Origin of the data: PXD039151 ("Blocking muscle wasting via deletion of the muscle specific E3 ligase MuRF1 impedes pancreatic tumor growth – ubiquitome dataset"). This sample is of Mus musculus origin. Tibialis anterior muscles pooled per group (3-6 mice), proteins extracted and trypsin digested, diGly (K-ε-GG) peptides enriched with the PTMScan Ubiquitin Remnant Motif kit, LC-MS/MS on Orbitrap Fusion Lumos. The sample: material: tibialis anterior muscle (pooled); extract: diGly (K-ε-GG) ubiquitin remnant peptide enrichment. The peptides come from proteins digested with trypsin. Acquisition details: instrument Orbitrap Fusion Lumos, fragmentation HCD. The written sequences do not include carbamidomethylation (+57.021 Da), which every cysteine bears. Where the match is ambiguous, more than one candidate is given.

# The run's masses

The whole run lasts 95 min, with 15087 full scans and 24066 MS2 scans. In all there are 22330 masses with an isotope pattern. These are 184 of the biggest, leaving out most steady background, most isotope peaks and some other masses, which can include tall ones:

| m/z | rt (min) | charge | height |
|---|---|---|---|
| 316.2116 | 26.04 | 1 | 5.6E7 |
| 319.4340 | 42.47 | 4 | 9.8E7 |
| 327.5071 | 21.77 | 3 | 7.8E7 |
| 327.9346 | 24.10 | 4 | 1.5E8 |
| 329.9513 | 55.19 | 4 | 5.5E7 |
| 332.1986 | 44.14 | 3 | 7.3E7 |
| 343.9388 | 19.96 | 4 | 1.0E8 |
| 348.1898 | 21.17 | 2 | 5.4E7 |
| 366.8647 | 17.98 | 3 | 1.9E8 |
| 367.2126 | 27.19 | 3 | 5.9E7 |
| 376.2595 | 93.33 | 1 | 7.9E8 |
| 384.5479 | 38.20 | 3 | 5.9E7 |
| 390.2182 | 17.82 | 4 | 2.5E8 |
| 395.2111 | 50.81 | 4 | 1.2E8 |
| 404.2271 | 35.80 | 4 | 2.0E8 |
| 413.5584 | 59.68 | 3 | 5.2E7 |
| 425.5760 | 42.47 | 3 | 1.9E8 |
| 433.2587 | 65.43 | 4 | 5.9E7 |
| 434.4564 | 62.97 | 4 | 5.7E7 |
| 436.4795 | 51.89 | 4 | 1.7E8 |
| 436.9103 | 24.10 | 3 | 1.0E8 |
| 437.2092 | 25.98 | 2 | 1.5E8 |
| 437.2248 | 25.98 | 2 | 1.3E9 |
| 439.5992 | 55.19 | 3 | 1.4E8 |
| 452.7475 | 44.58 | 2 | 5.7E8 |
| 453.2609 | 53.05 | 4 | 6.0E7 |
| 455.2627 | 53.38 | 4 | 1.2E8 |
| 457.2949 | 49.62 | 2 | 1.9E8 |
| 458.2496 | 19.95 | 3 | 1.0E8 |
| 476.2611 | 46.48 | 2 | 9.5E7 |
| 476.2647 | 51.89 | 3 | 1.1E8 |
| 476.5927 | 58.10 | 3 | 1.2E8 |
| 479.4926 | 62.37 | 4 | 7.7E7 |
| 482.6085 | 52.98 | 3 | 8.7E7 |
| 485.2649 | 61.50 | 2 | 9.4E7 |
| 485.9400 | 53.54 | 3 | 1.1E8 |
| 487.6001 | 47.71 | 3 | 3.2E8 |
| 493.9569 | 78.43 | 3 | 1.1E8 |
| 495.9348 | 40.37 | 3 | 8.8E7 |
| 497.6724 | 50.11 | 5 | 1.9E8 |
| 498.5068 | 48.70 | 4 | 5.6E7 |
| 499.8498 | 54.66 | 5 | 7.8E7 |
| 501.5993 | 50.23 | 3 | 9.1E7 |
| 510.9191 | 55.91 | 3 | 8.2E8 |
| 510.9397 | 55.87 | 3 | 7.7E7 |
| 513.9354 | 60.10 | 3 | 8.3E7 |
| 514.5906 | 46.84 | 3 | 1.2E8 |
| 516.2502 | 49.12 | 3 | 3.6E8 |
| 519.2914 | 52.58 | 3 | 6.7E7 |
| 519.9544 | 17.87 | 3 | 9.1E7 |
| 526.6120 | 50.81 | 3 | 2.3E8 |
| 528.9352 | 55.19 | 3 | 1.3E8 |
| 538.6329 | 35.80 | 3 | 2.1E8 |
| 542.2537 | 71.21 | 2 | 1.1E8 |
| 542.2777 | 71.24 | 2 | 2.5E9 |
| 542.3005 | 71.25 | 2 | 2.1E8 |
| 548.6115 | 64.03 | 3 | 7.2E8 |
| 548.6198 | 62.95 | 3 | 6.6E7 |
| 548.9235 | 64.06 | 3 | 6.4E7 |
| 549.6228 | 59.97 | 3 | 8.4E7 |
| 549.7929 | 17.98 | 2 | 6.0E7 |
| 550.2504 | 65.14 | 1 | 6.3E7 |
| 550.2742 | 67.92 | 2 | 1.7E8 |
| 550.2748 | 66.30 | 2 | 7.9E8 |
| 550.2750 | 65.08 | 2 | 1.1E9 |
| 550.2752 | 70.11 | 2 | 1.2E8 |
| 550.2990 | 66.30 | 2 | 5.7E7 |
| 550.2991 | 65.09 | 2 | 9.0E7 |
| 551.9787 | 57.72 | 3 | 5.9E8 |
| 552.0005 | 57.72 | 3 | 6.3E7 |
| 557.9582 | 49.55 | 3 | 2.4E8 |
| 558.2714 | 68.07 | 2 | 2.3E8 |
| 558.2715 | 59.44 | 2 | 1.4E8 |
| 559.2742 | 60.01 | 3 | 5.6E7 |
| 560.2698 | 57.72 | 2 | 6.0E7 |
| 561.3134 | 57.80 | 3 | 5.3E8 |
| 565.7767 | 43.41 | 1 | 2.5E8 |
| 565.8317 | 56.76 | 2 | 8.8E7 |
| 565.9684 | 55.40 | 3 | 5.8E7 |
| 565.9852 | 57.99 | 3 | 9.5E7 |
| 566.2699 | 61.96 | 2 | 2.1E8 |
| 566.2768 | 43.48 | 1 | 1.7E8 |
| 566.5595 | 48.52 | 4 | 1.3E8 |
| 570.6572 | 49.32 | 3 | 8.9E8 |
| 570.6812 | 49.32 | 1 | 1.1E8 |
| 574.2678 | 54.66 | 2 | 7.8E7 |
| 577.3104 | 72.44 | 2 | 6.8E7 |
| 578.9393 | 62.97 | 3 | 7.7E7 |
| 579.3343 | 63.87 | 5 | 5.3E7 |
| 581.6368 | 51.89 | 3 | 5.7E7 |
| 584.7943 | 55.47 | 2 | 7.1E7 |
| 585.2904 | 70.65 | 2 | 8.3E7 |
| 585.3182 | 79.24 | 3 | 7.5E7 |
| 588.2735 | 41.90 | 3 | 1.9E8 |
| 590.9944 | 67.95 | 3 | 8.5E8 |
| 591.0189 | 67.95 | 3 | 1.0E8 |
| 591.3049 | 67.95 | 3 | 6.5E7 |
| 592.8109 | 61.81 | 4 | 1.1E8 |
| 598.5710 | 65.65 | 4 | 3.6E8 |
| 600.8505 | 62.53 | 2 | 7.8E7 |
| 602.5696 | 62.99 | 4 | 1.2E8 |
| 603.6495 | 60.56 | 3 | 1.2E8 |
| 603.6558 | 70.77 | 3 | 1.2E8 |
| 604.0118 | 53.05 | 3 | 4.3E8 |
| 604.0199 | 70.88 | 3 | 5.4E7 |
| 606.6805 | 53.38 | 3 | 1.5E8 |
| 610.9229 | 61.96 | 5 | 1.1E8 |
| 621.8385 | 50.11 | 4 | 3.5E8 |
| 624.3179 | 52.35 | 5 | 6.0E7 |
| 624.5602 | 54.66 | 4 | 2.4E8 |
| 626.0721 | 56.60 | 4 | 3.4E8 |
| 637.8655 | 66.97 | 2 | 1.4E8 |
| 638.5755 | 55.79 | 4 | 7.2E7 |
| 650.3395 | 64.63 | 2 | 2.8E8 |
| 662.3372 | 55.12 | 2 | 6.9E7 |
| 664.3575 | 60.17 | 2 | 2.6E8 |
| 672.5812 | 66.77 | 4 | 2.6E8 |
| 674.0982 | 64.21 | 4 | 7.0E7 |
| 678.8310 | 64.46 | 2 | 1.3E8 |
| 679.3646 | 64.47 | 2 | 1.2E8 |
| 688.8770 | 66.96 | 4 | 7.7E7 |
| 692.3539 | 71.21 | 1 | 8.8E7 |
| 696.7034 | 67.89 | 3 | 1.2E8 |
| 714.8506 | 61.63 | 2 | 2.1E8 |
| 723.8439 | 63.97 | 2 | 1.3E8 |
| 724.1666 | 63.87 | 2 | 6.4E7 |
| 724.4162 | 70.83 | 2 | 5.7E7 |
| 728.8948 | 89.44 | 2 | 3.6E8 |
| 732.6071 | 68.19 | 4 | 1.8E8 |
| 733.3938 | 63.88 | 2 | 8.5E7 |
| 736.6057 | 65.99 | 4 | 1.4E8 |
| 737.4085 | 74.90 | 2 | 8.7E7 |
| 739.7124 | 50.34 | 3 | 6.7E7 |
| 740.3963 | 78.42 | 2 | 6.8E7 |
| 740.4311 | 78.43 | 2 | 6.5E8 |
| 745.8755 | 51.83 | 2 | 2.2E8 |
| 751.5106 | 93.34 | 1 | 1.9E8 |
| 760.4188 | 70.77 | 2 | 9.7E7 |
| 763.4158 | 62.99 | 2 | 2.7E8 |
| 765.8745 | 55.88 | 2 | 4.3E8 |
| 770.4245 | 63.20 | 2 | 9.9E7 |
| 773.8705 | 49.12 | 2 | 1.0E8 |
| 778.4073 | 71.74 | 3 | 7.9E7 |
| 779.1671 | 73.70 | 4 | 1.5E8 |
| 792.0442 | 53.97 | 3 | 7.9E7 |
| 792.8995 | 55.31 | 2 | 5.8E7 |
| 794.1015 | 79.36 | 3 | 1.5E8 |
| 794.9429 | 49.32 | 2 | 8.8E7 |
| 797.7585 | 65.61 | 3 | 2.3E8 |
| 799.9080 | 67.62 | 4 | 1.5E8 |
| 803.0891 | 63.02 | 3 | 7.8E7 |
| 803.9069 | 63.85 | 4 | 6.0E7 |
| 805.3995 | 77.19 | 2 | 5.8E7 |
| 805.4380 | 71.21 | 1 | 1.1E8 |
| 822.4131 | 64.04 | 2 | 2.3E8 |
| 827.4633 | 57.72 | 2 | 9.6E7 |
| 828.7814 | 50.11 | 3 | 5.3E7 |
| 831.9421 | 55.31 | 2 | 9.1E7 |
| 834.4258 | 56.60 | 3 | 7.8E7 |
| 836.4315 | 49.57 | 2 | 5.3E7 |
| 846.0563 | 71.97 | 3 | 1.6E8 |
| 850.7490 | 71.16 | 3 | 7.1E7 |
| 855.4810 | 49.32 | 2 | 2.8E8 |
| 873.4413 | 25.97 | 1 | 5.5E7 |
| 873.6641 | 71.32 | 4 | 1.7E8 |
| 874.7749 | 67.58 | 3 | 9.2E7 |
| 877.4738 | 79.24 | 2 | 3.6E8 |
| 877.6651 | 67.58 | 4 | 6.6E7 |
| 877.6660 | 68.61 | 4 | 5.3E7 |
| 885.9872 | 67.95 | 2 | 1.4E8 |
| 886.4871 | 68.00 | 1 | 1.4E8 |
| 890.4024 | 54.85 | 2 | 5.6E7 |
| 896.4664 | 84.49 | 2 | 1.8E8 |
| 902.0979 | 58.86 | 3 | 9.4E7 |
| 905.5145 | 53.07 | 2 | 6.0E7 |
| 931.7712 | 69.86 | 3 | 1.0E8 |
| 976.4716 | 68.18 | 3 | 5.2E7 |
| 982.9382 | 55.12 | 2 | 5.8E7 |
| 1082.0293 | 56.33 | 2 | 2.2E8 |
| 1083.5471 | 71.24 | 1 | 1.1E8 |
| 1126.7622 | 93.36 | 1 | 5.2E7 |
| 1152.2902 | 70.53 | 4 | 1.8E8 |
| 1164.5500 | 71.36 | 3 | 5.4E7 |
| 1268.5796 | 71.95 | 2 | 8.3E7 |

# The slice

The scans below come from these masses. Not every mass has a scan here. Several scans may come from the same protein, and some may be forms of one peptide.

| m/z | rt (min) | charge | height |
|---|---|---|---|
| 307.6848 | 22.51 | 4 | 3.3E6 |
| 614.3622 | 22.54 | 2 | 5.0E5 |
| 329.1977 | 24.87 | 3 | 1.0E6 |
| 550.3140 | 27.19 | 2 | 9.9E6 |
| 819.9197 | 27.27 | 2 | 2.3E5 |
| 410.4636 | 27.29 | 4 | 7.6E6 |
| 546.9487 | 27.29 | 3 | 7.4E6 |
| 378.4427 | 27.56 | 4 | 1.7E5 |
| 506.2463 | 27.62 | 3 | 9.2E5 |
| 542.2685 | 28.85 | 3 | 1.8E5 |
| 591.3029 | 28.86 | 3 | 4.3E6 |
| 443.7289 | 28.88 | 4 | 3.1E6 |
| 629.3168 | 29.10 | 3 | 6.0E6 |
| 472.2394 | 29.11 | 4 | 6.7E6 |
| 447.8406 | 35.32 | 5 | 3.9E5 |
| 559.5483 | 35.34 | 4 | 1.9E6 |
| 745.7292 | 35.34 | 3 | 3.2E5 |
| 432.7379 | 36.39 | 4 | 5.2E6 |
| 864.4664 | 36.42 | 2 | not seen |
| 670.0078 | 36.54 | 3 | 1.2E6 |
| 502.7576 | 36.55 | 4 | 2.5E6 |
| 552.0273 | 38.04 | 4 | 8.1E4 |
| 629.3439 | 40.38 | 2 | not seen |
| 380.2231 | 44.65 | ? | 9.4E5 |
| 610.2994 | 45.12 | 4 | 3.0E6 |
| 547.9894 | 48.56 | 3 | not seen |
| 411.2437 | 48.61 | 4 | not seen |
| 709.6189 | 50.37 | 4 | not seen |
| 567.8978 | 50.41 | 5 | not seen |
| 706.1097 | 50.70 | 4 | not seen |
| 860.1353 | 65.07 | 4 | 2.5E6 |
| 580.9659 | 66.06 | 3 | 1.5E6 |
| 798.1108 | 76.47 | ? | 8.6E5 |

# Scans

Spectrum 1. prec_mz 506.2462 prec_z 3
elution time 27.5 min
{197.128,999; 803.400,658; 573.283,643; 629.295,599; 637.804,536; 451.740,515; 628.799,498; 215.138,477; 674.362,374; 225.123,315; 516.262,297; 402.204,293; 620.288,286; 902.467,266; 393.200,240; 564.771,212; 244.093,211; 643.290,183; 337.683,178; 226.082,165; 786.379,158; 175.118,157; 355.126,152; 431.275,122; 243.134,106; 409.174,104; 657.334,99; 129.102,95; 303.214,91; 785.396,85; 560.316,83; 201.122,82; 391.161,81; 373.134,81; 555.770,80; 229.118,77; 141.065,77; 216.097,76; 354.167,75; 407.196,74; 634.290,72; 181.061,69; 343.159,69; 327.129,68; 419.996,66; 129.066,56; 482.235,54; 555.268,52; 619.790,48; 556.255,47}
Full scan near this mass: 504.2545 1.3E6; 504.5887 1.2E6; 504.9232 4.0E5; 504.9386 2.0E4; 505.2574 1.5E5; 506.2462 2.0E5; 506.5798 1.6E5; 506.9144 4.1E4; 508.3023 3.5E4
Peptide call: ELENEVENEQKR
Assignment confidence: 99%
Peak identities: 175.118 = y1, 303.214 = y2, 431.275 = y3, 560.316 = y4, 674.362 = y5, 337.683 = y5 2+, 803.400 = y6, 402.204 = y6 2+, 902.467 = y7, 451.740 = y7 2+, 516.262 = y8 2+, 573.283 = y9 2+, 637.804 = y10 2+, 243.134 = b2, 657.334 = y5-NH3, 785.396 = y6-H2O, 786.379 = y6-NH3, 393.200 = y6-H2O 2+, 564.771 = y9-NH3 2+, 628.799 = y10-H2O 2+, 629.295 = y10-NH3 2+, 225.123 = b2-H2O, 354.167 = b3-H2O, 215.138 = a2, 201.122 = int(EV-CO), 216.097 = int(EN-CO), 226.082 = int(EN-H2O), 229.118 = int(EV), 244.093 = int(EN), 343.159 = int(NEV), 355.126 = int(ENE-H2O), 373.134 = int(ENE)

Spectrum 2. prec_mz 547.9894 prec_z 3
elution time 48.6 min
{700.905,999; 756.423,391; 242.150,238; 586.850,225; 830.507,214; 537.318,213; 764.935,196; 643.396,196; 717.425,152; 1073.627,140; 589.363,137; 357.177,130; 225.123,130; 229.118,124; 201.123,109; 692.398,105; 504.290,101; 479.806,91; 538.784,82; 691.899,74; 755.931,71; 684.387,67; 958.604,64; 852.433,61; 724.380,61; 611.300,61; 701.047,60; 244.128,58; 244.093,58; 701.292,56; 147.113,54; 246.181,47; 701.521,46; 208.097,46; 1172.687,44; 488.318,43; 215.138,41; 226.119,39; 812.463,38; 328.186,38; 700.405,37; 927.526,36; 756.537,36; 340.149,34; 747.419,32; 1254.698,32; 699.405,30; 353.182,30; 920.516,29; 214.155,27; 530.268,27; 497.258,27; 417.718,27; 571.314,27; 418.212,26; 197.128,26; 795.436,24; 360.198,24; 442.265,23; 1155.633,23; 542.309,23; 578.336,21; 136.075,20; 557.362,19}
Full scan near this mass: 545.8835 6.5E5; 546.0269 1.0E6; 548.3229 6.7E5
Peptide call: LQDLVDKLQTK(+114.04)VK
Assignment confidence: 98%
Peak identities: 147.113 = y1, 246.181 = y2, 488.318 = y3, 589.363 = y4, 717.425 = y5, 830.507 = y6, 958.604 = y7, 479.806 = y7 2+, 1073.627 = y8, 537.318 = y8 2+, 1172.687 = y9, 586.850 = y9 2+, 643.396 = y10 2+, 700.905 = y11 2+, 764.935 = y12 2+, 242.150 = b2, 357.177 = b3, 699.405 = y5-H2O, 700.405 = y5-NH3, 578.336 = y9-NH3 2+, 691.899 = y11-H2O 2+, 692.398 = y11-NH3 2+, 755.931 = y12-H2O 2+, 756.423 = y12-NH3 2+, 225.123 = b2-NH3, 340.149 = b3-NH3, 214.155 = a2, 542.309 = precursor-NH3 3+, 201.123 = int(DL-CO), 229.118 = int(DL), 244.093 = int(QD), 244.128 = int(DK), 328.186 = int(DLV)

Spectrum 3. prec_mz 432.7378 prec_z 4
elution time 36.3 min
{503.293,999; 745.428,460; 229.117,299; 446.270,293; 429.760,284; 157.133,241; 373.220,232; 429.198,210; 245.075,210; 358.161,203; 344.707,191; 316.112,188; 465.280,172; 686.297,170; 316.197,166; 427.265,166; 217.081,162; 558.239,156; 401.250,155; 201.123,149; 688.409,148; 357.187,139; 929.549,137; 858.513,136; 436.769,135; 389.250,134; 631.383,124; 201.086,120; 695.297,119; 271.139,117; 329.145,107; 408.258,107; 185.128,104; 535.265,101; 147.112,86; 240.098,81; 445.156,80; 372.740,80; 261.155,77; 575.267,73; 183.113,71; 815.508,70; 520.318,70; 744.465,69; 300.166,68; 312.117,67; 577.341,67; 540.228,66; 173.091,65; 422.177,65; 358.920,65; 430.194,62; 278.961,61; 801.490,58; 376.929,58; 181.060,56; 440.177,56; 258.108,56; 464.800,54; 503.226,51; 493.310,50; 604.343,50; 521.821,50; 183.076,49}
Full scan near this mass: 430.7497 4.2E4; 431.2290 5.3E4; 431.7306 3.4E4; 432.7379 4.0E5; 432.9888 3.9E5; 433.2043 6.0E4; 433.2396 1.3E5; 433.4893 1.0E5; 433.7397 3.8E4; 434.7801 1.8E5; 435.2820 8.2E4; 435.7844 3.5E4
Peptide call: LDEAEQLALK(+114.04)GGK(+114.04)K
Assignment confidence: 45%
Runners-up: LDEAEQIALK(+114.04)GGK(+114.04)K (confidence 45%)
Peak identities (best match): 147.112 = y1, 389.250 = y2, 446.270 = y3, 503.293 = y4, 745.428 = y5, 373.220 = y5 2+, 858.513 = y6, 429.760 = y6 2+, 929.549 = y7, 465.280 = y7 2+, 521.821 = y8 2+, 229.117 = b2, 358.161 = b3, 429.198 = b4, 558.239 = b5, 686.297 = b6, 577.341 = y9-NH3 2+, 540.228 = b5-H2O, 201.123 = a2, 157.133 = int(LA-CO), 173.091 = int(EA-CO), 183.076 = int(EA-H2O), 185.128 = int(LA), 201.086 = int(EA), 217.081 = int(DE-CO), 240.098 = int(EQ-H2O), 245.075 = int(DE), 258.108 = int(EQ), 300.166 = int(K(+114.04)G), 316.112 = int(DEA), 329.145 = int(AEQ), 357.187 = int(K(+114.04)GG), 427.265 = int(ALK(+114.04)), 445.156 = int(DEAE)

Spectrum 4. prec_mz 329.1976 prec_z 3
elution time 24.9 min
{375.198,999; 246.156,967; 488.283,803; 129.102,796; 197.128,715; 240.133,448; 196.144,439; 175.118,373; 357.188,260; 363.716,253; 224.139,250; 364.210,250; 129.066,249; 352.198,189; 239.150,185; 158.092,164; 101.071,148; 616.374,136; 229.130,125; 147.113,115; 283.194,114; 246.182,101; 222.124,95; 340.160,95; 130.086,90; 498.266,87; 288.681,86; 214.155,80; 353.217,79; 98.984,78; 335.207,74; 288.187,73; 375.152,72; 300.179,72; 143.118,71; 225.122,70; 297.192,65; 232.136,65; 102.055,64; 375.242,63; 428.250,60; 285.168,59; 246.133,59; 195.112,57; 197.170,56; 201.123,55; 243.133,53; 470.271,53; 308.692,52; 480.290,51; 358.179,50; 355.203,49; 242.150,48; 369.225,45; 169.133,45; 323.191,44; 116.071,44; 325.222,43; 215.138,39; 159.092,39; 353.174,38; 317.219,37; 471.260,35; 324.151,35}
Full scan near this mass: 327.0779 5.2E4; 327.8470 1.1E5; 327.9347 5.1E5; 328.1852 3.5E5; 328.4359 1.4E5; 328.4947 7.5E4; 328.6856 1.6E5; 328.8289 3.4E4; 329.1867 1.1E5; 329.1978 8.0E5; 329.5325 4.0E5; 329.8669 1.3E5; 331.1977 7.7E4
Peptide call: QIQKLEAR
Assignment confidence: 50%
Runners-up: QLQKLEAR (confidence 50%)
Peak identities (best match): 175.118 = y1, 246.156 = y2, 375.198 = y3, 488.283 = y4, 616.374 = y5, 308.692 = y5 2+, 242.150 = b2, 158.092 = y1-NH3, 229.130 = y2-NH3, 357.188 = y3-H2O, 470.271 = y4-H2O, 471.260 = y4-NH3, 300.179 = y5-NH3 2+, 363.716 = y6-H2O 2+, 364.210 = y6-NH3 2+, 224.139 = b2-H2O, 225.122 = b2-NH3, 352.198 = b3-H2O, 480.290 = b4-H2O, 297.192 = b5-H2O 2+, 101.071 = a1, 214.155 = a2, 323.191 = precursor-H2O 3+, 215.138 = int(LE-CO), 243.133 = int(LE), 102.055 = imm E

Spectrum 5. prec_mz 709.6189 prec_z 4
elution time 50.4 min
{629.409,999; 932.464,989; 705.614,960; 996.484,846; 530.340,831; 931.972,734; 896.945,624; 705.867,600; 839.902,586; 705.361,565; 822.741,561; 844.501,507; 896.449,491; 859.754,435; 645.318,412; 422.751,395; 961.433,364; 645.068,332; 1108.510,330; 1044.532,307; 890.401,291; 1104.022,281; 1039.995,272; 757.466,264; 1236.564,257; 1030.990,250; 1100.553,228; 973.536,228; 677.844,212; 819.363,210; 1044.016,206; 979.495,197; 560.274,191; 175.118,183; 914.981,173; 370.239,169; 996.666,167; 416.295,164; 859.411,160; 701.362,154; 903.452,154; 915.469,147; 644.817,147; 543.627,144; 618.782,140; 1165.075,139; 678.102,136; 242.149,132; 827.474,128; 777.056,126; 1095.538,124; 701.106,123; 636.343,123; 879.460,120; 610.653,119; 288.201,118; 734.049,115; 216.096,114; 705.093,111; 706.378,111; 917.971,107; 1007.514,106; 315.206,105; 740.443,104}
Peptide call: KIQHELEEAEERADIAESQVNKLR
Assignment confidence: 50%
Runners-up: KLQHELEEAEERADIAESQVNKLR (confidence 50%)
Peak identities (best match): 175.118 = y1, 288.201 = y2, 416.295 = y3, 530.340 = y4, 629.409 = y5, 315.206 = y5 2+, 757.466 = y6, 844.501 = y7, 422.751 = y7 2+, 973.536 = y8, 543.627 = y14 3+, 879.460 = y15 2+, 914.981 = y16 2+, 979.495 = y17 2+, 1044.016 = y18 2+, 1100.553 = y19 2+, 734.049 = y19 3+, 1165.075 = y20 2+, 777.056 = y20 3+, 822.741 = y21 3+, 370.239 = b3, 636.343 = b5, 1007.514 = b8, 839.902 = b14 2+, 560.274 = b14 3+, 896.449 = b15 2+, 931.972 = b16 2+, 996.484 = b17 2+, 1039.995 = b18 2+, 1104.022 = b19 2+, 740.443 = y6-NH3, 827.474 = y7-NH3, 1030.990 = b18-H2O 2+, 705.361 = precursor-NH3 4+, 216.096 = int(SQ), 242.149 = int(IQ), 705.614 = precursor-NH3 4+ isotope, 705.867 = precursor-NH3 4+ 2nd isotope, 896.945 = b15 2+ isotope

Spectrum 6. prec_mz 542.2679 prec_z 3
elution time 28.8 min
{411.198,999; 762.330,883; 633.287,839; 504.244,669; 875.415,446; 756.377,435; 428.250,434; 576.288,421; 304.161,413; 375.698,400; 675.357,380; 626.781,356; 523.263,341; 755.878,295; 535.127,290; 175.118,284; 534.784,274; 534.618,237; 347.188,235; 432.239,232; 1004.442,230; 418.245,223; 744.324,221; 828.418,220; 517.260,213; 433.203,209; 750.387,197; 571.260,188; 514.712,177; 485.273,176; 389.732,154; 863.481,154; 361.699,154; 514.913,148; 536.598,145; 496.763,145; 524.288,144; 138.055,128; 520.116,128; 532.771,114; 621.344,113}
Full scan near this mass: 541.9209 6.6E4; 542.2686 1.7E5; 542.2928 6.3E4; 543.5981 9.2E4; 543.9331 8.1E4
Peptide call: K(+114.04)IQHELEEAEER
Assignment confidence: 50%
Runners-up: K(+114.04)LQHELEEAEER (confidence 50%)
Peak identities (best match): 175.118 = y1, 304.161 = y2, 433.203 = y3, 504.244 = y4, 633.287 = y5, 762.330 = y6, 875.415 = y7, 1004.442 = y8, 571.260 = y9 2+, 621.344 = b4, 750.387 = b5, 375.698 = b5 2+, 863.481 = b6, 432.239 = b6 2+, 496.763 = b7 2+, 744.324 = y6-H2O, 626.781 = y10-NH3 2+, 536.598 = precursor-NH3 3+

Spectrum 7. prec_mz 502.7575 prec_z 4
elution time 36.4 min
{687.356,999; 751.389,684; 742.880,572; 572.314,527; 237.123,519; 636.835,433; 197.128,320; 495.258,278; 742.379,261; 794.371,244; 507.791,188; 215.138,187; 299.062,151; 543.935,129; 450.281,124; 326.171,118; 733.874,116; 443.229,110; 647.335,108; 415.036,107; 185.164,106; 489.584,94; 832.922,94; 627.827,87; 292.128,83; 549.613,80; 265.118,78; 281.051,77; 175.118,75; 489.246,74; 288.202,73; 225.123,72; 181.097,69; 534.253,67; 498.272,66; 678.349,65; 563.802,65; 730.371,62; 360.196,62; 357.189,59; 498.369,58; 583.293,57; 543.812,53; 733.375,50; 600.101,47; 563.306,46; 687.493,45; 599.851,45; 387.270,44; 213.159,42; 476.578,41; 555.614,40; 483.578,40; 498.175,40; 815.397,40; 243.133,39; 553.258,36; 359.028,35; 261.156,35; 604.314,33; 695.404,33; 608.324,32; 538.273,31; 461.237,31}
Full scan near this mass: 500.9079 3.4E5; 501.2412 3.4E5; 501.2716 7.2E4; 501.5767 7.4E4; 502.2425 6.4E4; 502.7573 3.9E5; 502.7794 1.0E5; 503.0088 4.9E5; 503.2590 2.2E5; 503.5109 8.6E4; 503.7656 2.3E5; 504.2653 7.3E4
Peptide call: ELTYQTEEDRK(+114.04)NVLR
Assignment confidence: 99%
Peak identities: 175.118 = y1, 288.202 = y2, 387.270 = y3, 450.281 = y6 2+, 507.791 = y7 2+, 572.314 = y8 2+, 636.835 = y9 2+, 687.356 = y10 2+, 751.389 = y11 2+, 832.922 = y12 2+, 555.614 = y12 3+, 243.133 = b2, 563.306 = y8-H2O 2+, 563.802 = y8-NH3 2+, 627.827 = y9-H2O 2+, 678.349 = y10-H2O 2+, 742.379 = y11-H2O 2+, 742.880 = y11-NH3 2+, 225.123 = b2-H2O, 326.171 = b3-H2O, 215.138 = a2, 185.164 = int(VL-CO), 213.159 = int(VL), 237.123 = int(TY-CO), 265.118 = int(TY), 292.128 = int(YQ), 357.189 = int(K(+114.04)N)

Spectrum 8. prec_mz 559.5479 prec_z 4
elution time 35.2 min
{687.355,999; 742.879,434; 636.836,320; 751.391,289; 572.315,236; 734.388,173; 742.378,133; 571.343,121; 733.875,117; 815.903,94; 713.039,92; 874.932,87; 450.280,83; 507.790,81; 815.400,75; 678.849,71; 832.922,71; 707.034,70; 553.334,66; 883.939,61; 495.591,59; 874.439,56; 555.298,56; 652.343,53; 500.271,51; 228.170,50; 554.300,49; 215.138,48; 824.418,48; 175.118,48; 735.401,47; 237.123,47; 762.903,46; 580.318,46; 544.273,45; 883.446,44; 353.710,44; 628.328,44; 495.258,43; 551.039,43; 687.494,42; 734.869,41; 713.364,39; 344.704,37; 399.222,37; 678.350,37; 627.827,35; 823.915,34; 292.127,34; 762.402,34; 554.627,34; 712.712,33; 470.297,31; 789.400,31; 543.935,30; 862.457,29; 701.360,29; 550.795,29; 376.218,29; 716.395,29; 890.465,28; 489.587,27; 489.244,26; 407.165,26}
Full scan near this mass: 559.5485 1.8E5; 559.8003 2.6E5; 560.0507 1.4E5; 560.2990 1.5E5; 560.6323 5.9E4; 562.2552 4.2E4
Compared with scan 7, this peptide measures about 227.16 Da heavier. The peaks in common include that scan's y1, y6 2+, y7 2+, y8 2+, y9 2+, y10 2+, y11 2+ and y12 2+. Shifted by that mass: scan 7's b2 to 470.297 (b4 here).
Peptide call: VKELTYQTEEDRK(+114.04)NVLR
Assignment confidence: 99%
Peak identities: 175.118 = y1, 450.280 = y6 2+, 507.790 = y7 2+, 572.315 = y8 2+, 636.836 = y9 2+, 687.355 = y10 2+, 751.391 = y11 2+, 832.922 = y12 2+, 883.446 = y13 2+, 712.712 = y16 3+, 228.170 = b2, 470.297 = b4, 571.343 = b5, 862.457 = b7, 627.827 = y9-H2O 2+, 628.328 = y9-NH3 2+, 678.350 = y10-H2O 2+, 678.849 = y10-NH3 2+, 742.378 = y11-H2O 2+, 742.879 = y11-NH3 2+, 823.915 = y12-H2O 2+, 874.439 = y13-H2O 2+, 874.932 = y13-NH3 2+, 553.334 = b5-H2O, 716.395 = b6-H2O, 555.298 = precursor-NH3 4+, 215.138 = int(LT), 292.127 = int(YQ), 824.418 = y12-H2O 2+ isotope, 883.939 = y13 2+ isotope

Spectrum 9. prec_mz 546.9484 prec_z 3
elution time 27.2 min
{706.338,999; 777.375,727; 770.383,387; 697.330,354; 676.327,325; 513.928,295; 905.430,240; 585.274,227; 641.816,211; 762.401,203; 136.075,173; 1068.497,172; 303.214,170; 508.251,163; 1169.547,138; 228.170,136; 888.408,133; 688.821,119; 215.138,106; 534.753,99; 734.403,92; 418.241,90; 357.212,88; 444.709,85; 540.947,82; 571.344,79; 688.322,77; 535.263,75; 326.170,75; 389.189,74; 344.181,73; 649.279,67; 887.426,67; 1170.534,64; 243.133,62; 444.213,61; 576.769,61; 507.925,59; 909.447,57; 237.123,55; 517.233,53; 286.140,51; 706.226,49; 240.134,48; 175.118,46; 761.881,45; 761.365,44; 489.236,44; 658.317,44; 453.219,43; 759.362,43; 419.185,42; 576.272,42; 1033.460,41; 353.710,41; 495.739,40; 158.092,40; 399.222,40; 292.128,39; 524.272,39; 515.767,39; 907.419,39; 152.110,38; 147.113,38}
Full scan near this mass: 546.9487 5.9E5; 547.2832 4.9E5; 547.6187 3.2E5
Compared with scan 8, the neutral mass is about 596.34 Da lighter. Recurring here: that scan's b2 and b5. Shifted by that mass, divided by the ion's charge: that scan's y6 2+ to 152.110 (y2 2+ here), y10 2+ to 389.189 (y6 2+ here), y11 2+ to 453.219 (y7 2+ here), y12 2+ to 534.753 (y8 2+ here), y13 2+ to 585.274 (y9 2+ here).
Peptide call: VKELTYQTEEDRK
Assignment confidence: 99%
Peak identities: 147.113 = y1, 303.214 = y2, 152.110 = y2 2+, 418.241 = y3, 676.327 = y5, 777.375 = y6, 389.189 = y6 2+, 905.430 = y7, 453.219 = y7 2+, 1068.497 = y8, 534.753 = y8 2+, 1169.547 = y9, 585.274 = y9 2+, 641.816 = y10 2+, 706.338 = y11 2+, 770.383 = y12 2+, 513.928 = y12 3+, 228.170 = b2, 357.212 = b3, 571.344 = b5, 734.403 = b6, 658.317 = y5-H2O, 759.362 = y6-H2O, 887.426 = y7-H2O, 888.408 = y7-NH3, 444.213 = y7-H2O 2+, 444.709 = y7-NH3 2+, 576.272 = y9-H2O 2+, 576.769 = y9-NH3 2+, 697.330 = y11-H2O 2+, 761.881 = y12-NH3 2+, 540.947 = precursor-H2O 3+, 215.138 = int(LT), 243.133 = int(EL), 292.128 = int(YQ), 326.170 = int(ELT-H2O), 344.181 = int(ELT), 136.075 = imm Y

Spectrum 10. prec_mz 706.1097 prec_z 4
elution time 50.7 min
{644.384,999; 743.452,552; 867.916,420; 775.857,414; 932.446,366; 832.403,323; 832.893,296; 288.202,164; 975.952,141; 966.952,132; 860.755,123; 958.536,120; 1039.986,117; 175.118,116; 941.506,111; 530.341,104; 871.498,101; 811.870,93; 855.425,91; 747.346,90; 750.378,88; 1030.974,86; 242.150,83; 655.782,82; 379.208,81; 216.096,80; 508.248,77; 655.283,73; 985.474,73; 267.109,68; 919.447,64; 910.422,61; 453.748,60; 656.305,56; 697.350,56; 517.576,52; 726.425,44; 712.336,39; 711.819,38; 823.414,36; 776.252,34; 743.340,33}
Peptide call: IQHELEEAEERADIAESQVNK(+114.04)LR
Assignment confidence: 50%
Runners-up: LQHELEEAEERADIAESQVNK(+114.04)LR (confidence 50%)
Peak identities (best match): 175.118 = y1, 288.202 = y2, 530.341 = y3, 644.384 = y4, 743.452 = y5, 871.498 = y6, 958.536 = y7, 860.755 = y21 3+, 242.150 = b2, 379.208 = b3, 508.248 = b4, 750.378 = b6, 775.857 = b13 2+, 517.576 = b13 3+, 832.403 = b14 2+, 867.916 = b15 2+, 932.446 = b16 2+, 975.952 = b17 2+, 1039.986 = b18 2+, 726.425 = y5-NH3, 941.506 = y7-NH3, 966.952 = b17-H2O 2+, 1030.974 = b18-H2O 2+, 216.096 = int(SQ), 267.109 = int(HE)

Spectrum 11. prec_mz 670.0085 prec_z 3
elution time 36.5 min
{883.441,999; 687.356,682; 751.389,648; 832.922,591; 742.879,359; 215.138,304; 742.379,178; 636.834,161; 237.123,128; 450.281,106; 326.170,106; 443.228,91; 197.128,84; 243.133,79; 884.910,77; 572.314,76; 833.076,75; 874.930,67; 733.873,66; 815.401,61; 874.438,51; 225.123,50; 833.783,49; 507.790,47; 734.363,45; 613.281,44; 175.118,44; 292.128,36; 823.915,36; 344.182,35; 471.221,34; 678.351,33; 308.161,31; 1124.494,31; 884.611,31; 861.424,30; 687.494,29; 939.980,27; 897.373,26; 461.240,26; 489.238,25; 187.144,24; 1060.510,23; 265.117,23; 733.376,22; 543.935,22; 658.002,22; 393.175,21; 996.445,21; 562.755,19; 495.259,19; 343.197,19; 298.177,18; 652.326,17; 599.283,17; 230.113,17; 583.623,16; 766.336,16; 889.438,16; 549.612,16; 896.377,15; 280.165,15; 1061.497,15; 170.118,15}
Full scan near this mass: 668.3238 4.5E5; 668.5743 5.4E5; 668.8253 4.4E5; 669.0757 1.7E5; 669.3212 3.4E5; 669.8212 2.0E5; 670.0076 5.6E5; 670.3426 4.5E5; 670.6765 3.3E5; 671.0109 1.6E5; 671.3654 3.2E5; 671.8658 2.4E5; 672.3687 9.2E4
The same neutral mass as scan 7, at another charge and at about the same time. The peaks in common include that scan's y1, y6 2+, y7 2+, y8 2+, y9 2+, y10 2+, y11 2+ and y12 2+.
Peptide call: ELTYQTEEDRK(+114.04)NVLR
Assignment confidence: 99%
Peak identities: 175.118 = y1, 450.281 = y6 2+, 507.790 = y7 2+, 572.314 = y8 2+, 636.834 = y9 2+, 687.356 = y10 2+, 751.389 = y11 2+, 832.922 = y12 2+, 883.441 = y13 2+, 939.980 = y14 2+, 243.133 = b2, 344.182 = b3, 678.351 = y10-H2O 2+, 742.379 = y11-H2O 2+, 742.879 = y11-NH3 2+, 823.915 = y12-H2O 2+, 874.438 = y13-H2O 2+, 874.930 = y13-NH3 2+, 225.123 = b2-H2O, 326.170 = b3-H2O, 489.238 = b4-H2O, 215.138 = a2, 230.113 = int(QT), 237.123 = int(TY-CO), 265.117 = int(TY), 292.128 = int(YQ), 393.175 = int(TYQ)

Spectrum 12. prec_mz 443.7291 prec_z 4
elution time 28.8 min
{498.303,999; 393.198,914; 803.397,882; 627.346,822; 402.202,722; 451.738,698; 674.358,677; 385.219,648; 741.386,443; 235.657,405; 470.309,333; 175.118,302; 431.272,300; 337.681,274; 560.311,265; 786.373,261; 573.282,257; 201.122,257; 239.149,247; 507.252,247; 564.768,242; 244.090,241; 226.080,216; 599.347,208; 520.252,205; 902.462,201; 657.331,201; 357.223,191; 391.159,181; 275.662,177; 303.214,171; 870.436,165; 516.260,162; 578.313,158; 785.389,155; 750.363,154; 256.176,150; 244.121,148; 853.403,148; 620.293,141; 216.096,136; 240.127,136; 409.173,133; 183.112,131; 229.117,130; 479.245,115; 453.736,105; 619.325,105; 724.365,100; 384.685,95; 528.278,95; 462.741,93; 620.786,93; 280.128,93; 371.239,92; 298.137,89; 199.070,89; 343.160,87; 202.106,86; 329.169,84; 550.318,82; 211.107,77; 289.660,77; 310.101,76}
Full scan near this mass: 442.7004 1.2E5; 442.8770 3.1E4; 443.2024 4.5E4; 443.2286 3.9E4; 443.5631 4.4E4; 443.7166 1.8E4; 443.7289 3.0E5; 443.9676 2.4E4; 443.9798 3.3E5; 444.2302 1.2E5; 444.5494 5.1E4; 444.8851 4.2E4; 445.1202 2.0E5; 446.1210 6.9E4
Relative to scan 1, this peptide measures about 255.17 Da heavier. Shared peaks include that scan's y5, y5 2+, y6, y6 2+, y7, y7 2+, y8 2+ and y9 2+. Shifted by that mass: scan 1's b2 to 498.303 (b4 here).
Peptide call: VRELENEVENEQKR
Assignment confidence: 99%
Peak identities: 175.118 = y1, 303.214 = y2, 431.272 = y3, 560.311 = y4, 674.358 = y5, 337.681 = y5 2+, 803.397 = y6, 402.202 = y6 2+, 902.462 = y7, 451.738 = y7 2+, 516.260 = y8 2+, 573.282 = y9 2+, 256.176 = b2, 385.219 = b3, 498.303 = b4, 627.346 = b5, 741.386 = b6, 870.436 = b7, 657.331 = y5-NH3, 329.169 = y5-NH3 2+, 785.389 = y6-H2O, 786.373 = y6-NH3, 393.198 = y6-H2O 2+, 507.252 = y8-H2O 2+, 564.768 = y9-NH3 2+, 750.363 = y12-NH3 2+, 239.149 = b2-NH3, 724.365 = b6-NH3, 853.403 = b7-NH3, 357.223 = a3, 470.309 = a4, 599.347 = a5, 201.122 = int(EV-CO), 211.107 = int(EV-H2O), 216.096 = int(EN-CO), 226.080 = int(EN-H2O), 229.117 = int(EV), 244.090 = int(EN), 343.160 = int(NEV), 528.278 = int(RELE)

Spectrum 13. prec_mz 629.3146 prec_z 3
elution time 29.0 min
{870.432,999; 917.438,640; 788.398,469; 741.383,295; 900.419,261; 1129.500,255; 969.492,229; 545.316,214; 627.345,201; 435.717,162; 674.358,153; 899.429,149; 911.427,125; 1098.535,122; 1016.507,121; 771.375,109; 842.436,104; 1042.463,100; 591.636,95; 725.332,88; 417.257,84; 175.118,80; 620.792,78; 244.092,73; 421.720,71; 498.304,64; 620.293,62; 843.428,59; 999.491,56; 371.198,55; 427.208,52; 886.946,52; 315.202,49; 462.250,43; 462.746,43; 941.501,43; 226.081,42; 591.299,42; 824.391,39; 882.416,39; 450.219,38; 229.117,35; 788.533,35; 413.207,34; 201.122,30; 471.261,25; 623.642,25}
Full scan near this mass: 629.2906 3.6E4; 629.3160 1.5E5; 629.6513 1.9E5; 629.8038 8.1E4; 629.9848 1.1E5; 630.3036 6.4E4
Compared with scan 12, this peptide measures about 114.03 Da heavier. Recurring here: scan 12's b4, b5, b6, b7 and y1. Moved by the same mass: scan 12's y2 to 417.257, y3 to 545.316, y4 to 674.358, y5 to 788.398, y6 to 917.438.
Peptide call: VRELENEVENEQK(+114.04)R
Assignment confidence: 99%
Peak identities: 175.118 = y1, 417.257 = y2, 545.316 = y3, 674.358 = y4, 788.398 = y5, 917.438 = y6, 1016.507 = y7, 498.304 = b4, 627.345 = b5, 741.383 = b6, 371.198 = b6 2+, 870.432 = b7, 435.717 = b7 2+, 969.492 = b8, 1098.535 = b9, 771.375 = y5-NH3, 899.429 = y6-H2O, 900.419 = y6-NH3, 450.219 = y6-H2O 2+, 999.491 = y7-NH3, 427.208 = b7-NH3 2+, 842.436 = a7, 941.501 = a8, 623.642 = precursor-NH3 3+, 201.122 = int(EV-CO), 226.081 = int(EN-H2O), 229.117 = int(EV), 244.092 = int(EN)

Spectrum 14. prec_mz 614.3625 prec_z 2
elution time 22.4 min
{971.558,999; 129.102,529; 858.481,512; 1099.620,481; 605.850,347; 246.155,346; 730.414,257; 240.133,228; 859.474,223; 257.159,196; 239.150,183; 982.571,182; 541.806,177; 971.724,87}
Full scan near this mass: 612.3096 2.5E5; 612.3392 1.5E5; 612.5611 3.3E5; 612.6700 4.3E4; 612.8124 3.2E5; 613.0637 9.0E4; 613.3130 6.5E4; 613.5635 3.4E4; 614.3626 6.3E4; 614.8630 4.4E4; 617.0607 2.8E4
Peptide call: KQIQK(+114.04)LEAR
Assignment confidence: 50%
Runners-up: KQLQK(+114.04)LEAR (confidence 50%)
Peak identities (best match): 246.155 = y2, 730.414 = y5, 858.481 = y6, 971.558 = y7, 1099.620 = y8, 257.159 = b2, 982.571 = b7, 541.806 = y8-NH3 2+, 239.150 = b2-H2O, 240.133 = b2-NH3, 605.850 = precursor-NH3 2+

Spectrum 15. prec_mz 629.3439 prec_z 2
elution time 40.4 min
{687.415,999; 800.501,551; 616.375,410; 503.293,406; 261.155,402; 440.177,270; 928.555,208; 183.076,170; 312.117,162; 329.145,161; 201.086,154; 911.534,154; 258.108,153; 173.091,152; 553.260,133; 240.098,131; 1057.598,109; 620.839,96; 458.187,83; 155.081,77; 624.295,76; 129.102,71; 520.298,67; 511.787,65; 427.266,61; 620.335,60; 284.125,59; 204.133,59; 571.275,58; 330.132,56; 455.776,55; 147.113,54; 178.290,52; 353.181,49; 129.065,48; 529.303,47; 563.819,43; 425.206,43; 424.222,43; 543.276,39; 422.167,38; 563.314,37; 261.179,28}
Peptide call: EAEQLALK(+114.04)GGK
Assignment confidence: 50%
Runners-up: EAEQIALK(+114.04)GGK (confidence 50%)
Peak identities (best match): 147.113 = y1, 204.133 = y2, 261.155 = y3, 503.293 = y4, 616.375 = y5, 687.415 = y6, 800.501 = y7, 928.555 = y8, 1057.598 = y9, 529.303 = y9 2+, 201.086 = b2, 330.132 = b3, 458.187 = b4, 571.275 = b5, 129.102 = y1-H2O, 911.534 = y8-NH3, 520.298 = y9-H2O 2+, 183.076 = b2-H2O, 312.117 = b3-H2O, 440.177 = b4-H2O, 553.260 = b5-H2O, 624.295 = b6-H2O, 173.091 = a2, 543.276 = a5, 620.335 = precursor-H2O 2+, 240.098 = int(EQ-H2O), 258.108 = int(EQ), 329.145 = int(AEQ), 427.266 = int(ALK(+114.04))

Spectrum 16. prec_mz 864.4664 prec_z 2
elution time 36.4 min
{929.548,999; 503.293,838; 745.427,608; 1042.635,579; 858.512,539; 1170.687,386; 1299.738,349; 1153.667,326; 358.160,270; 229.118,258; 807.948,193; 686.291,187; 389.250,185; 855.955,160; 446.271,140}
Peptide call: LDEAEQLALK(+114.04)GGK(+114.04)K
Assignment confidence: 45%
Runners-up: LDEAEQIALK(+114.04)GGK(+114.04)K (confidence 45%)
Peak identities (best match): 389.250 = y2, 446.271 = y3, 503.293 = y4, 745.427 = y5, 858.512 = y6, 929.548 = y7, 1042.635 = y8, 1170.687 = y9, 1299.738 = y10, 229.118 = b2, 358.160 = b3, 686.291 = b6, 1153.667 = y9-NH3, 855.955 = precursor-NH3 2+

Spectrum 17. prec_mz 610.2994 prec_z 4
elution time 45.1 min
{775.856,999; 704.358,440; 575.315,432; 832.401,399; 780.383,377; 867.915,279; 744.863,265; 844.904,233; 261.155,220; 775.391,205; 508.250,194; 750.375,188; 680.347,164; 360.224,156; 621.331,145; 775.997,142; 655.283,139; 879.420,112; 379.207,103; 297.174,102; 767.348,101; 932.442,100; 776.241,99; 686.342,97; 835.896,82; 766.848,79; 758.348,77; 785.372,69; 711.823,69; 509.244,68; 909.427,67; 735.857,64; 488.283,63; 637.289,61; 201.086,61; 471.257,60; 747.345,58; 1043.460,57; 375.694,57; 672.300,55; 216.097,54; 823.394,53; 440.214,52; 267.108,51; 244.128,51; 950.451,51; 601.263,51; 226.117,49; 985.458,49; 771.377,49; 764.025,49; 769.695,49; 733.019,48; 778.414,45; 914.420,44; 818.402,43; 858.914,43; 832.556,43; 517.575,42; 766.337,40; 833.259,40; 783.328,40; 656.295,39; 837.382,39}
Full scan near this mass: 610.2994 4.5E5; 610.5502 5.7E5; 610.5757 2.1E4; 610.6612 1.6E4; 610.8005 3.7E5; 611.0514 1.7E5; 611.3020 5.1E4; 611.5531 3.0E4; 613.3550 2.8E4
Peptide call: IQHELEEAEERADIAESQVNK
Assignment confidence: 50%
Runners-up: LQHELEEAEERADIAESQVNK (confidence 50%)
Peak identities (best match): 261.155 = y2, 360.224 = y3, 488.283 = y4, 575.315 = y5, 704.358 = y6, 775.391 = y7, 680.347 = y12 2+, 744.863 = y13 2+, 780.383 = y14 2+, 844.904 = y15 2+, 909.427 = y16 2+, 733.019 = y19 3+, 379.207 = b3, 508.250 = b4, 621.331 = b5, 750.375 = b6, 375.694 = b6 2+, 879.420 = b7, 440.214 = b7 2+, 950.451 = b8, 775.856 = b13 2+, 517.575 = b13 3+, 832.401 = b14 2+, 867.915 = b15 2+, 932.442 = b16 2+, 244.128 = y2-NH3, 471.257 = y4-NH3, 686.342 = y6-H2O, 735.857 = y13-H2O 2+, 771.377 = y14-H2O 2+, 835.896 = y15-H2O 2+, 766.848 = b13-H2O 2+, 767.348 = b13-NH3 2+, 823.394 = b14-H2O 2+, 858.914 = b15-H2O 2+, 201.086 = int(EA), 216.097 = int(SQ), 267.108 = int(HE)

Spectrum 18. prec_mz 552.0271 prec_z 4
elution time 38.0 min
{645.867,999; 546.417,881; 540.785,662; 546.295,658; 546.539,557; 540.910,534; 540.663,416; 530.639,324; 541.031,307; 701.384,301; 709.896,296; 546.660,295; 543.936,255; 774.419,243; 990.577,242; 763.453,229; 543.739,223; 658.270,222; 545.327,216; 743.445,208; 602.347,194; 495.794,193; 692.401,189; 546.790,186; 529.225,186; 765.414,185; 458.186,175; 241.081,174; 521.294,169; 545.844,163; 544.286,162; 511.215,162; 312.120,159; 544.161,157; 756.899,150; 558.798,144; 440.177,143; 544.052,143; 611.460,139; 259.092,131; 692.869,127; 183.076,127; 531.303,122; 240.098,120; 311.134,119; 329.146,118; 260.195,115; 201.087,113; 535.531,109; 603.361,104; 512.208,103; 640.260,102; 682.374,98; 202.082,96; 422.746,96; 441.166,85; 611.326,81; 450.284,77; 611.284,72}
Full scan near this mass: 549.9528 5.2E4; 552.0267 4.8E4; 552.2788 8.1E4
Peptide call: QAEEAEEQSNVNLAK(+114.04)FRK
Assignment confidence: 98%
Peak identities: 450.284 = y3, 763.453 = y5, 990.577 = y7, 495.794 = y7 2+, 545.327 = y8 2+, 602.347 = y9 2+, 645.867 = y10 2+, 709.896 = y11 2+, 774.419 = y12 2+, 329.146 = b3, 458.186 = b4, 529.225 = b5, 658.270 = b6, 701.384 = y11-NH3 2+, 765.414 = y12-H2O 2+, 183.076 = b2-NH3, 311.134 = b3-H2O, 312.120 = b3-NH3, 440.177 = b4-H2O, 441.166 = b4-NH3, 511.215 = b5-H2O, 512.208 = b5-NH3, 640.260 = b6-H2O

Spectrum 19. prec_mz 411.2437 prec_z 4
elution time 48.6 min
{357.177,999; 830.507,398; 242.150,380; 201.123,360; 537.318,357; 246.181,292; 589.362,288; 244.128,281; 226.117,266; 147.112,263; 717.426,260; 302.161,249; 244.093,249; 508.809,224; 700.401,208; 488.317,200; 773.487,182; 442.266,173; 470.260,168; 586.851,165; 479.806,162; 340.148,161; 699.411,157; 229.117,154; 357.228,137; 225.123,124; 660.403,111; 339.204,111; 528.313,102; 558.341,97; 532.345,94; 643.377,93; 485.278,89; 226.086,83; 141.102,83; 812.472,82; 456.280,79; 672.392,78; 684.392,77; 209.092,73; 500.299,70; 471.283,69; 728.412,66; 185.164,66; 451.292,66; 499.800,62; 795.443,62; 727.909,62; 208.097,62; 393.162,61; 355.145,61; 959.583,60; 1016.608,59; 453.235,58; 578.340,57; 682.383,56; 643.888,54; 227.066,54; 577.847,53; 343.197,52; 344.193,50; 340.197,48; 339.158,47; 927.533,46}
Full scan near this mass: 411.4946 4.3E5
Same neutral mass as scan 2, in a different charge state and at about the same time. Recurring here: that scan's y2, y3, y4, y5, y6, y7 2+, y8 2+ and y9 2+.
Peptide call: LQDLVDKLQTK(+114.04)VK
Assignment confidence: 98%
Peak identities: 147.112 = y1, 246.181 = y2, 488.317 = y3, 589.362 = y4, 717.426 = y5, 830.507 = y6, 479.806 = y7 2+, 537.318 = y8 2+, 586.851 = y9 2+, 242.150 = b2, 357.177 = b3, 470.260 = b4, 699.411 = y5-H2O, 700.401 = y5-NH3, 528.313 = y8-H2O 2+, 577.847 = y9-H2O 2+, 578.340 = y9-NH3 2+, 225.123 = b2-NH3, 340.148 = b3-NH3, 453.235 = b4-NH3, 442.266 = a4, 201.123 = int(DL-CO), 229.117 = int(DL), 244.093 = int(QD), 244.128 = int(DK), 343.197 = int(VDK), 344.193 = int(TK(+114.04)), 456.280 = int(LVDK)

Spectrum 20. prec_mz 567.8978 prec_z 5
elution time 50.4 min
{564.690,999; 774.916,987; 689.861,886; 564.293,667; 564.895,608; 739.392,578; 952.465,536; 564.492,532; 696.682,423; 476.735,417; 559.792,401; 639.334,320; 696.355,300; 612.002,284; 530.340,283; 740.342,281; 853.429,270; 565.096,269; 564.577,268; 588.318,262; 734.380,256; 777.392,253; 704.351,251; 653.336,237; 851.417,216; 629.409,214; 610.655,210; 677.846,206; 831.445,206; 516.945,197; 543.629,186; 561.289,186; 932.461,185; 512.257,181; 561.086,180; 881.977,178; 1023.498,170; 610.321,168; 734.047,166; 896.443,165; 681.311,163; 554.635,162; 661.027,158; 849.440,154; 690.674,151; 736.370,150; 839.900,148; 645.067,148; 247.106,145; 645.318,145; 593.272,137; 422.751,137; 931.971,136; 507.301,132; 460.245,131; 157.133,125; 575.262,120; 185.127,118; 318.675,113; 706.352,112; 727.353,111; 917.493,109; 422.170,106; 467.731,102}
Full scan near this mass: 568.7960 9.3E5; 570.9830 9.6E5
Peptide call: KIQHELEEAEERADIAESQVNKLR
Assignment confidence: 50%
Runners-up: KLQHELEEAEERADIAESQVNKLR (confidence 50%)
Peak identities (best match): 530.340 = y4, 629.409 = y5, 422.751 = y7 2+, 543.629 = y14 3+, 610.321 = y16 3+, 653.336 = y17 3+, 696.355 = y18 3+, 734.047 = y19 3+, 507.301 = b4, 318.675 = b5 2+, 839.900 = b14 2+, 896.443 = b15 2+, 931.971 = b16 2+, 736.370 = b19 3+, 564.293 = precursor-H2O 5+, 564.492 = precursor-NH3 5+, 564.690 = precursor-NH3 5+ isotope, 564.895 = precursor-NH3 5+ 2nd isotope, 565.096 = precursor-NH3 5+ 3rd isotope, 610.655 = y16 3+ isotope, 734.380 = y19 3+ isotope

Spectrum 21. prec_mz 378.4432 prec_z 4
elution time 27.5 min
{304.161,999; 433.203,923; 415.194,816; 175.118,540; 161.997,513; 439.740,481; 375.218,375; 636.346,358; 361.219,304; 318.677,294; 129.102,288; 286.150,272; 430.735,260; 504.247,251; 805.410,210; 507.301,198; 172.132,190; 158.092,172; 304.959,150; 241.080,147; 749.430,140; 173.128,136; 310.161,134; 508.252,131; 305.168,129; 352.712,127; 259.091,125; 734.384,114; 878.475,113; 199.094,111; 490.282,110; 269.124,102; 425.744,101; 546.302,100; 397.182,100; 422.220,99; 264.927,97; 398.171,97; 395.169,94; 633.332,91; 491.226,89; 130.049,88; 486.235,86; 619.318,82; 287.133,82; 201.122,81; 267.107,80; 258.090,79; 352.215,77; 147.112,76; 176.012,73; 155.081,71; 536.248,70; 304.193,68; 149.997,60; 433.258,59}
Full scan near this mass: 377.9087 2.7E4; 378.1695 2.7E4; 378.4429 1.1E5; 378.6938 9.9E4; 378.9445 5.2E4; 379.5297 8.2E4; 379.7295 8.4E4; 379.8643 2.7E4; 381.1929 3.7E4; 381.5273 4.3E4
Peptide call: KIQHELEEAEER
Assignment confidence: 50%
Runners-up: KLQHELEEAEER (confidence 50%)
Peak identities (best match): 175.118 = y1, 304.161 = y2, 433.203 = y3, 507.301 = b4, 636.346 = b5, 318.677 = b5 2+, 749.430 = b6, 375.218 = b6 2+, 878.475 = b7, 439.740 = b7 2+, 158.092 = y1-NH3, 286.150 = y2-H2O, 287.133 = y2-NH3, 415.194 = y3-H2O, 486.235 = y4-H2O, 490.282 = b4-NH3, 619.318 = b5-NH3, 310.161 = b5-NH3 2+, 430.735 = b7-H2O 2+, 241.080 = int(EE-H2O), 259.091 = int(EE), 267.107 = int(HE), 395.169 = int(QHE), 508.252 = int(IQHE)

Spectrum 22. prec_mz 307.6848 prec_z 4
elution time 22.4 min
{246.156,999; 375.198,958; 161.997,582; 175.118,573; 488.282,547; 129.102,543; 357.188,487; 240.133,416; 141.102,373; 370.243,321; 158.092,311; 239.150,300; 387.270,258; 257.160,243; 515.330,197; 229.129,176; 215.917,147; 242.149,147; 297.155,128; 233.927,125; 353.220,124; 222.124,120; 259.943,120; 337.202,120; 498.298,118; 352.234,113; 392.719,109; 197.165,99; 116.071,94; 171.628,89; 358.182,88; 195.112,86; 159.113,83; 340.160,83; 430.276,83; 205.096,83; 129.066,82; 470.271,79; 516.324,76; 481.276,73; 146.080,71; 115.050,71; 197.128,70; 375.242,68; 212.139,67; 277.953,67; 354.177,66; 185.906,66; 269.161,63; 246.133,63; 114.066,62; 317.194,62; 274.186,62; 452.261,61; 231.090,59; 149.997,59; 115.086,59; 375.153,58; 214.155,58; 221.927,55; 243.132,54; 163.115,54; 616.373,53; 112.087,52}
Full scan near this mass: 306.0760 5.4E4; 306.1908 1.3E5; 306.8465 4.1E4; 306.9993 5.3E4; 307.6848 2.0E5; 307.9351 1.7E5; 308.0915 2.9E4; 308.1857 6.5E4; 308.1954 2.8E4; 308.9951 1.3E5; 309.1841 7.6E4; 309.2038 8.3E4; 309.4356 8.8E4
Peptide call: KQIQK(+114.04)LEAR
Assignment confidence: 50%
Runners-up: KQLQK(+114.04)LEAR (confidence 50%)
Peak identities (best match): 175.118 = y1, 246.156 = y2, 375.198 = y3, 488.282 = y4, 257.160 = b2, 370.243 = b3, 498.298 = b4, 158.092 = y1-NH3, 229.129 = y2-NH3, 357.188 = y3-H2O, 470.271 = y4-H2O, 239.150 = b2-H2O, 240.133 = b2-NH3, 352.234 = b3-H2O, 353.220 = b3-NH3, 481.276 = b4-NH3, 214.155 = int(QI-CO), 242.149 = int(QI), 243.132 = int(LE), 112.087 = imm R-NH3

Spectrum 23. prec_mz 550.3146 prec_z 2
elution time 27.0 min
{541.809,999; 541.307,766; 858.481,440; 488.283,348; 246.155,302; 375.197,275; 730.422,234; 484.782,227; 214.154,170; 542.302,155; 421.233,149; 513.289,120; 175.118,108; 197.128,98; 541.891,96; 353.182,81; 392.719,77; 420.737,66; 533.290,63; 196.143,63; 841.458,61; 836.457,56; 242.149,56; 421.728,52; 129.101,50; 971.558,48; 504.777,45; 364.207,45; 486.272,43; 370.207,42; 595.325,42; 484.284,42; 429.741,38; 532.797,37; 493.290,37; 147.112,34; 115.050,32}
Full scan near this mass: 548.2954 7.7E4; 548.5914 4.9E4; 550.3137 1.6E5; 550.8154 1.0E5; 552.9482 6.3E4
Peptide call: QIQK(+114.04)LEAR
Assignment confidence: 50%
Runners-up: QLQK(+114.04)LEAR (confidence 50%)
Peak identities (best match): 175.118 = y1, 246.155 = y2, 375.197 = y3, 488.283 = y4, 730.422 = y5, 858.481 = y6, 429.741 = y6 2+, 971.558 = y7, 242.149 = b2, 370.207 = b3, 841.458 = y6-NH3, 420.737 = y6-H2O 2+, 421.233 = y6-NH3 2+, 353.182 = b3-NH3, 836.457 = b6-H2O, 214.154 = a2, 541.307 = precursor-H2O 2+, 484.284 = int(IQK(+114.04)), 541.809 = precursor-H2O 2+ isotope

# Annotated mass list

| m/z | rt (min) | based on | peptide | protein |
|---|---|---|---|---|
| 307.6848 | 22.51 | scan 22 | KQIQK(+114.04)LEAR (I or L uncertain) | Myh4 (or a close relative) |
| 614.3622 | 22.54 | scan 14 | KQIQK(+114.04)LEAR (I or L uncertain) | Myh4 (or a close relative) |
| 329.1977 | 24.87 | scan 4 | QIQKLEAR (I or L uncertain) | Myh4 (or a close relative) |
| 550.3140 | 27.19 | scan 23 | QIQK(+114.04)LEAR (I or L uncertain) | Myh4 (or a close relative) |
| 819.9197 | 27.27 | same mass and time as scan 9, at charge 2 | VKELTYQTEEDRK | Myh4 (or a close relative) |
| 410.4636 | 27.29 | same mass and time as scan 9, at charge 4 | VKELTYQTEEDRK | Myh4 (or a close relative) |
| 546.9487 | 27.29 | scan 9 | VKELTYQTEEDRK | Myh4 (or a close relative) |
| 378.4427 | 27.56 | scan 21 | KIQHELEEAEER (I or L uncertain) | Myh4 (or a close relative) |
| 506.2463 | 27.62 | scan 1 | ELENEVENEQKR | Myh4 |
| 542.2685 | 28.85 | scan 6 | K(+114.04)IQHELEEAEER (I or L uncertain) | Myh4 (or a close relative) |
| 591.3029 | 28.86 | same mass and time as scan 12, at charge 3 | VRELENEVENEQKR | Myh4 |
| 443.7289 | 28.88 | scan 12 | VRELENEVENEQKR | Myh4 |
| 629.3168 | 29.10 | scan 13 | VRELENEVENEQK(+114.04)R | Myh4 |
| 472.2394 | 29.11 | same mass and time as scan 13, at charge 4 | VRELENEVENEQK(+114.04)R | Myh4 |
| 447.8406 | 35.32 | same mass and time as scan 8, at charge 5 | VKELTYQTEEDRK(+114.04)NVLR | Myh4 (or a close relative) |
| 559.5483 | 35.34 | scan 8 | VKELTYQTEEDRK(+114.04)NVLR | Myh4 (or a close relative) |
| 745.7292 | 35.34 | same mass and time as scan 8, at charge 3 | VKELTYQTEEDRK(+114.04)NVLR | Myh4 (or a close relative) |
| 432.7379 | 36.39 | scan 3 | LDEAEQLALK(+114.04)GGK(+114.04)K (I or L uncertain) | Myh4 (or a close relative) |
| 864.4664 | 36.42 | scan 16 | LDEAEQLALK(+114.04)GGK(+114.04)K (I or L uncertain) | Myh4 (or a close relative) |
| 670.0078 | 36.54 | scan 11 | ELTYQTEEDRK(+114.04)NVLR | Myh4 (or a close relative) |
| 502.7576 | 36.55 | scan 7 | ELTYQTEEDRK(+114.04)NVLR | Myh4 (or a close relative) |
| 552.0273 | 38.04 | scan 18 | QAEEAEEQSNVNLAK(+114.04)FRK | Myh4 (or a close relative) |
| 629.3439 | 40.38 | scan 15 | EAEQLALK(+114.04)GGK (I or L uncertain) | Myh4 (or a close relative) |
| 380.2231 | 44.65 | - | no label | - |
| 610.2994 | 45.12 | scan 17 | IQHELEEAEERADIAESQVNK (I or L uncertain) | Myh4 (or a close relative) |
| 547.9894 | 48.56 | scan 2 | LQDLVDKLQTK(+114.04)VK | Myh4 |
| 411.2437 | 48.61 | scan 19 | LQDLVDKLQTK(+114.04)VK | Myh4 |
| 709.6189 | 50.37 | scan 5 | KIQHELEEAEERADIAESQVNKLR (I or L uncertain) | Myh4 (or a close relative) |
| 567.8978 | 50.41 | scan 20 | KIQHELEEAEERADIAESQVNKLR (I or L uncertain) | Myh4 (or a close relative) |
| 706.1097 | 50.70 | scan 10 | IQHELEEAEERADIAESQVNK(+114.04)LR (I or L uncertain) | Myh4 (or a close relative) |
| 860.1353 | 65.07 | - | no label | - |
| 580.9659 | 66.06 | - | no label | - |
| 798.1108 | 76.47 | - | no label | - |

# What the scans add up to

- Scans 1, 2, 3, 4, 5, 6, 7, 8, 9, 10, 11, 12, 13, 14, 15, 16, 17, 18, 19, 20, 21, 22 and 23: 15 peptides of Myosin-4 (Myh4, Q5SX39). These scans cover residues 1801-1836, 1851-1880 and 1885-1925 of its 1939 residues. 12 of the peptides could also come from a close relative.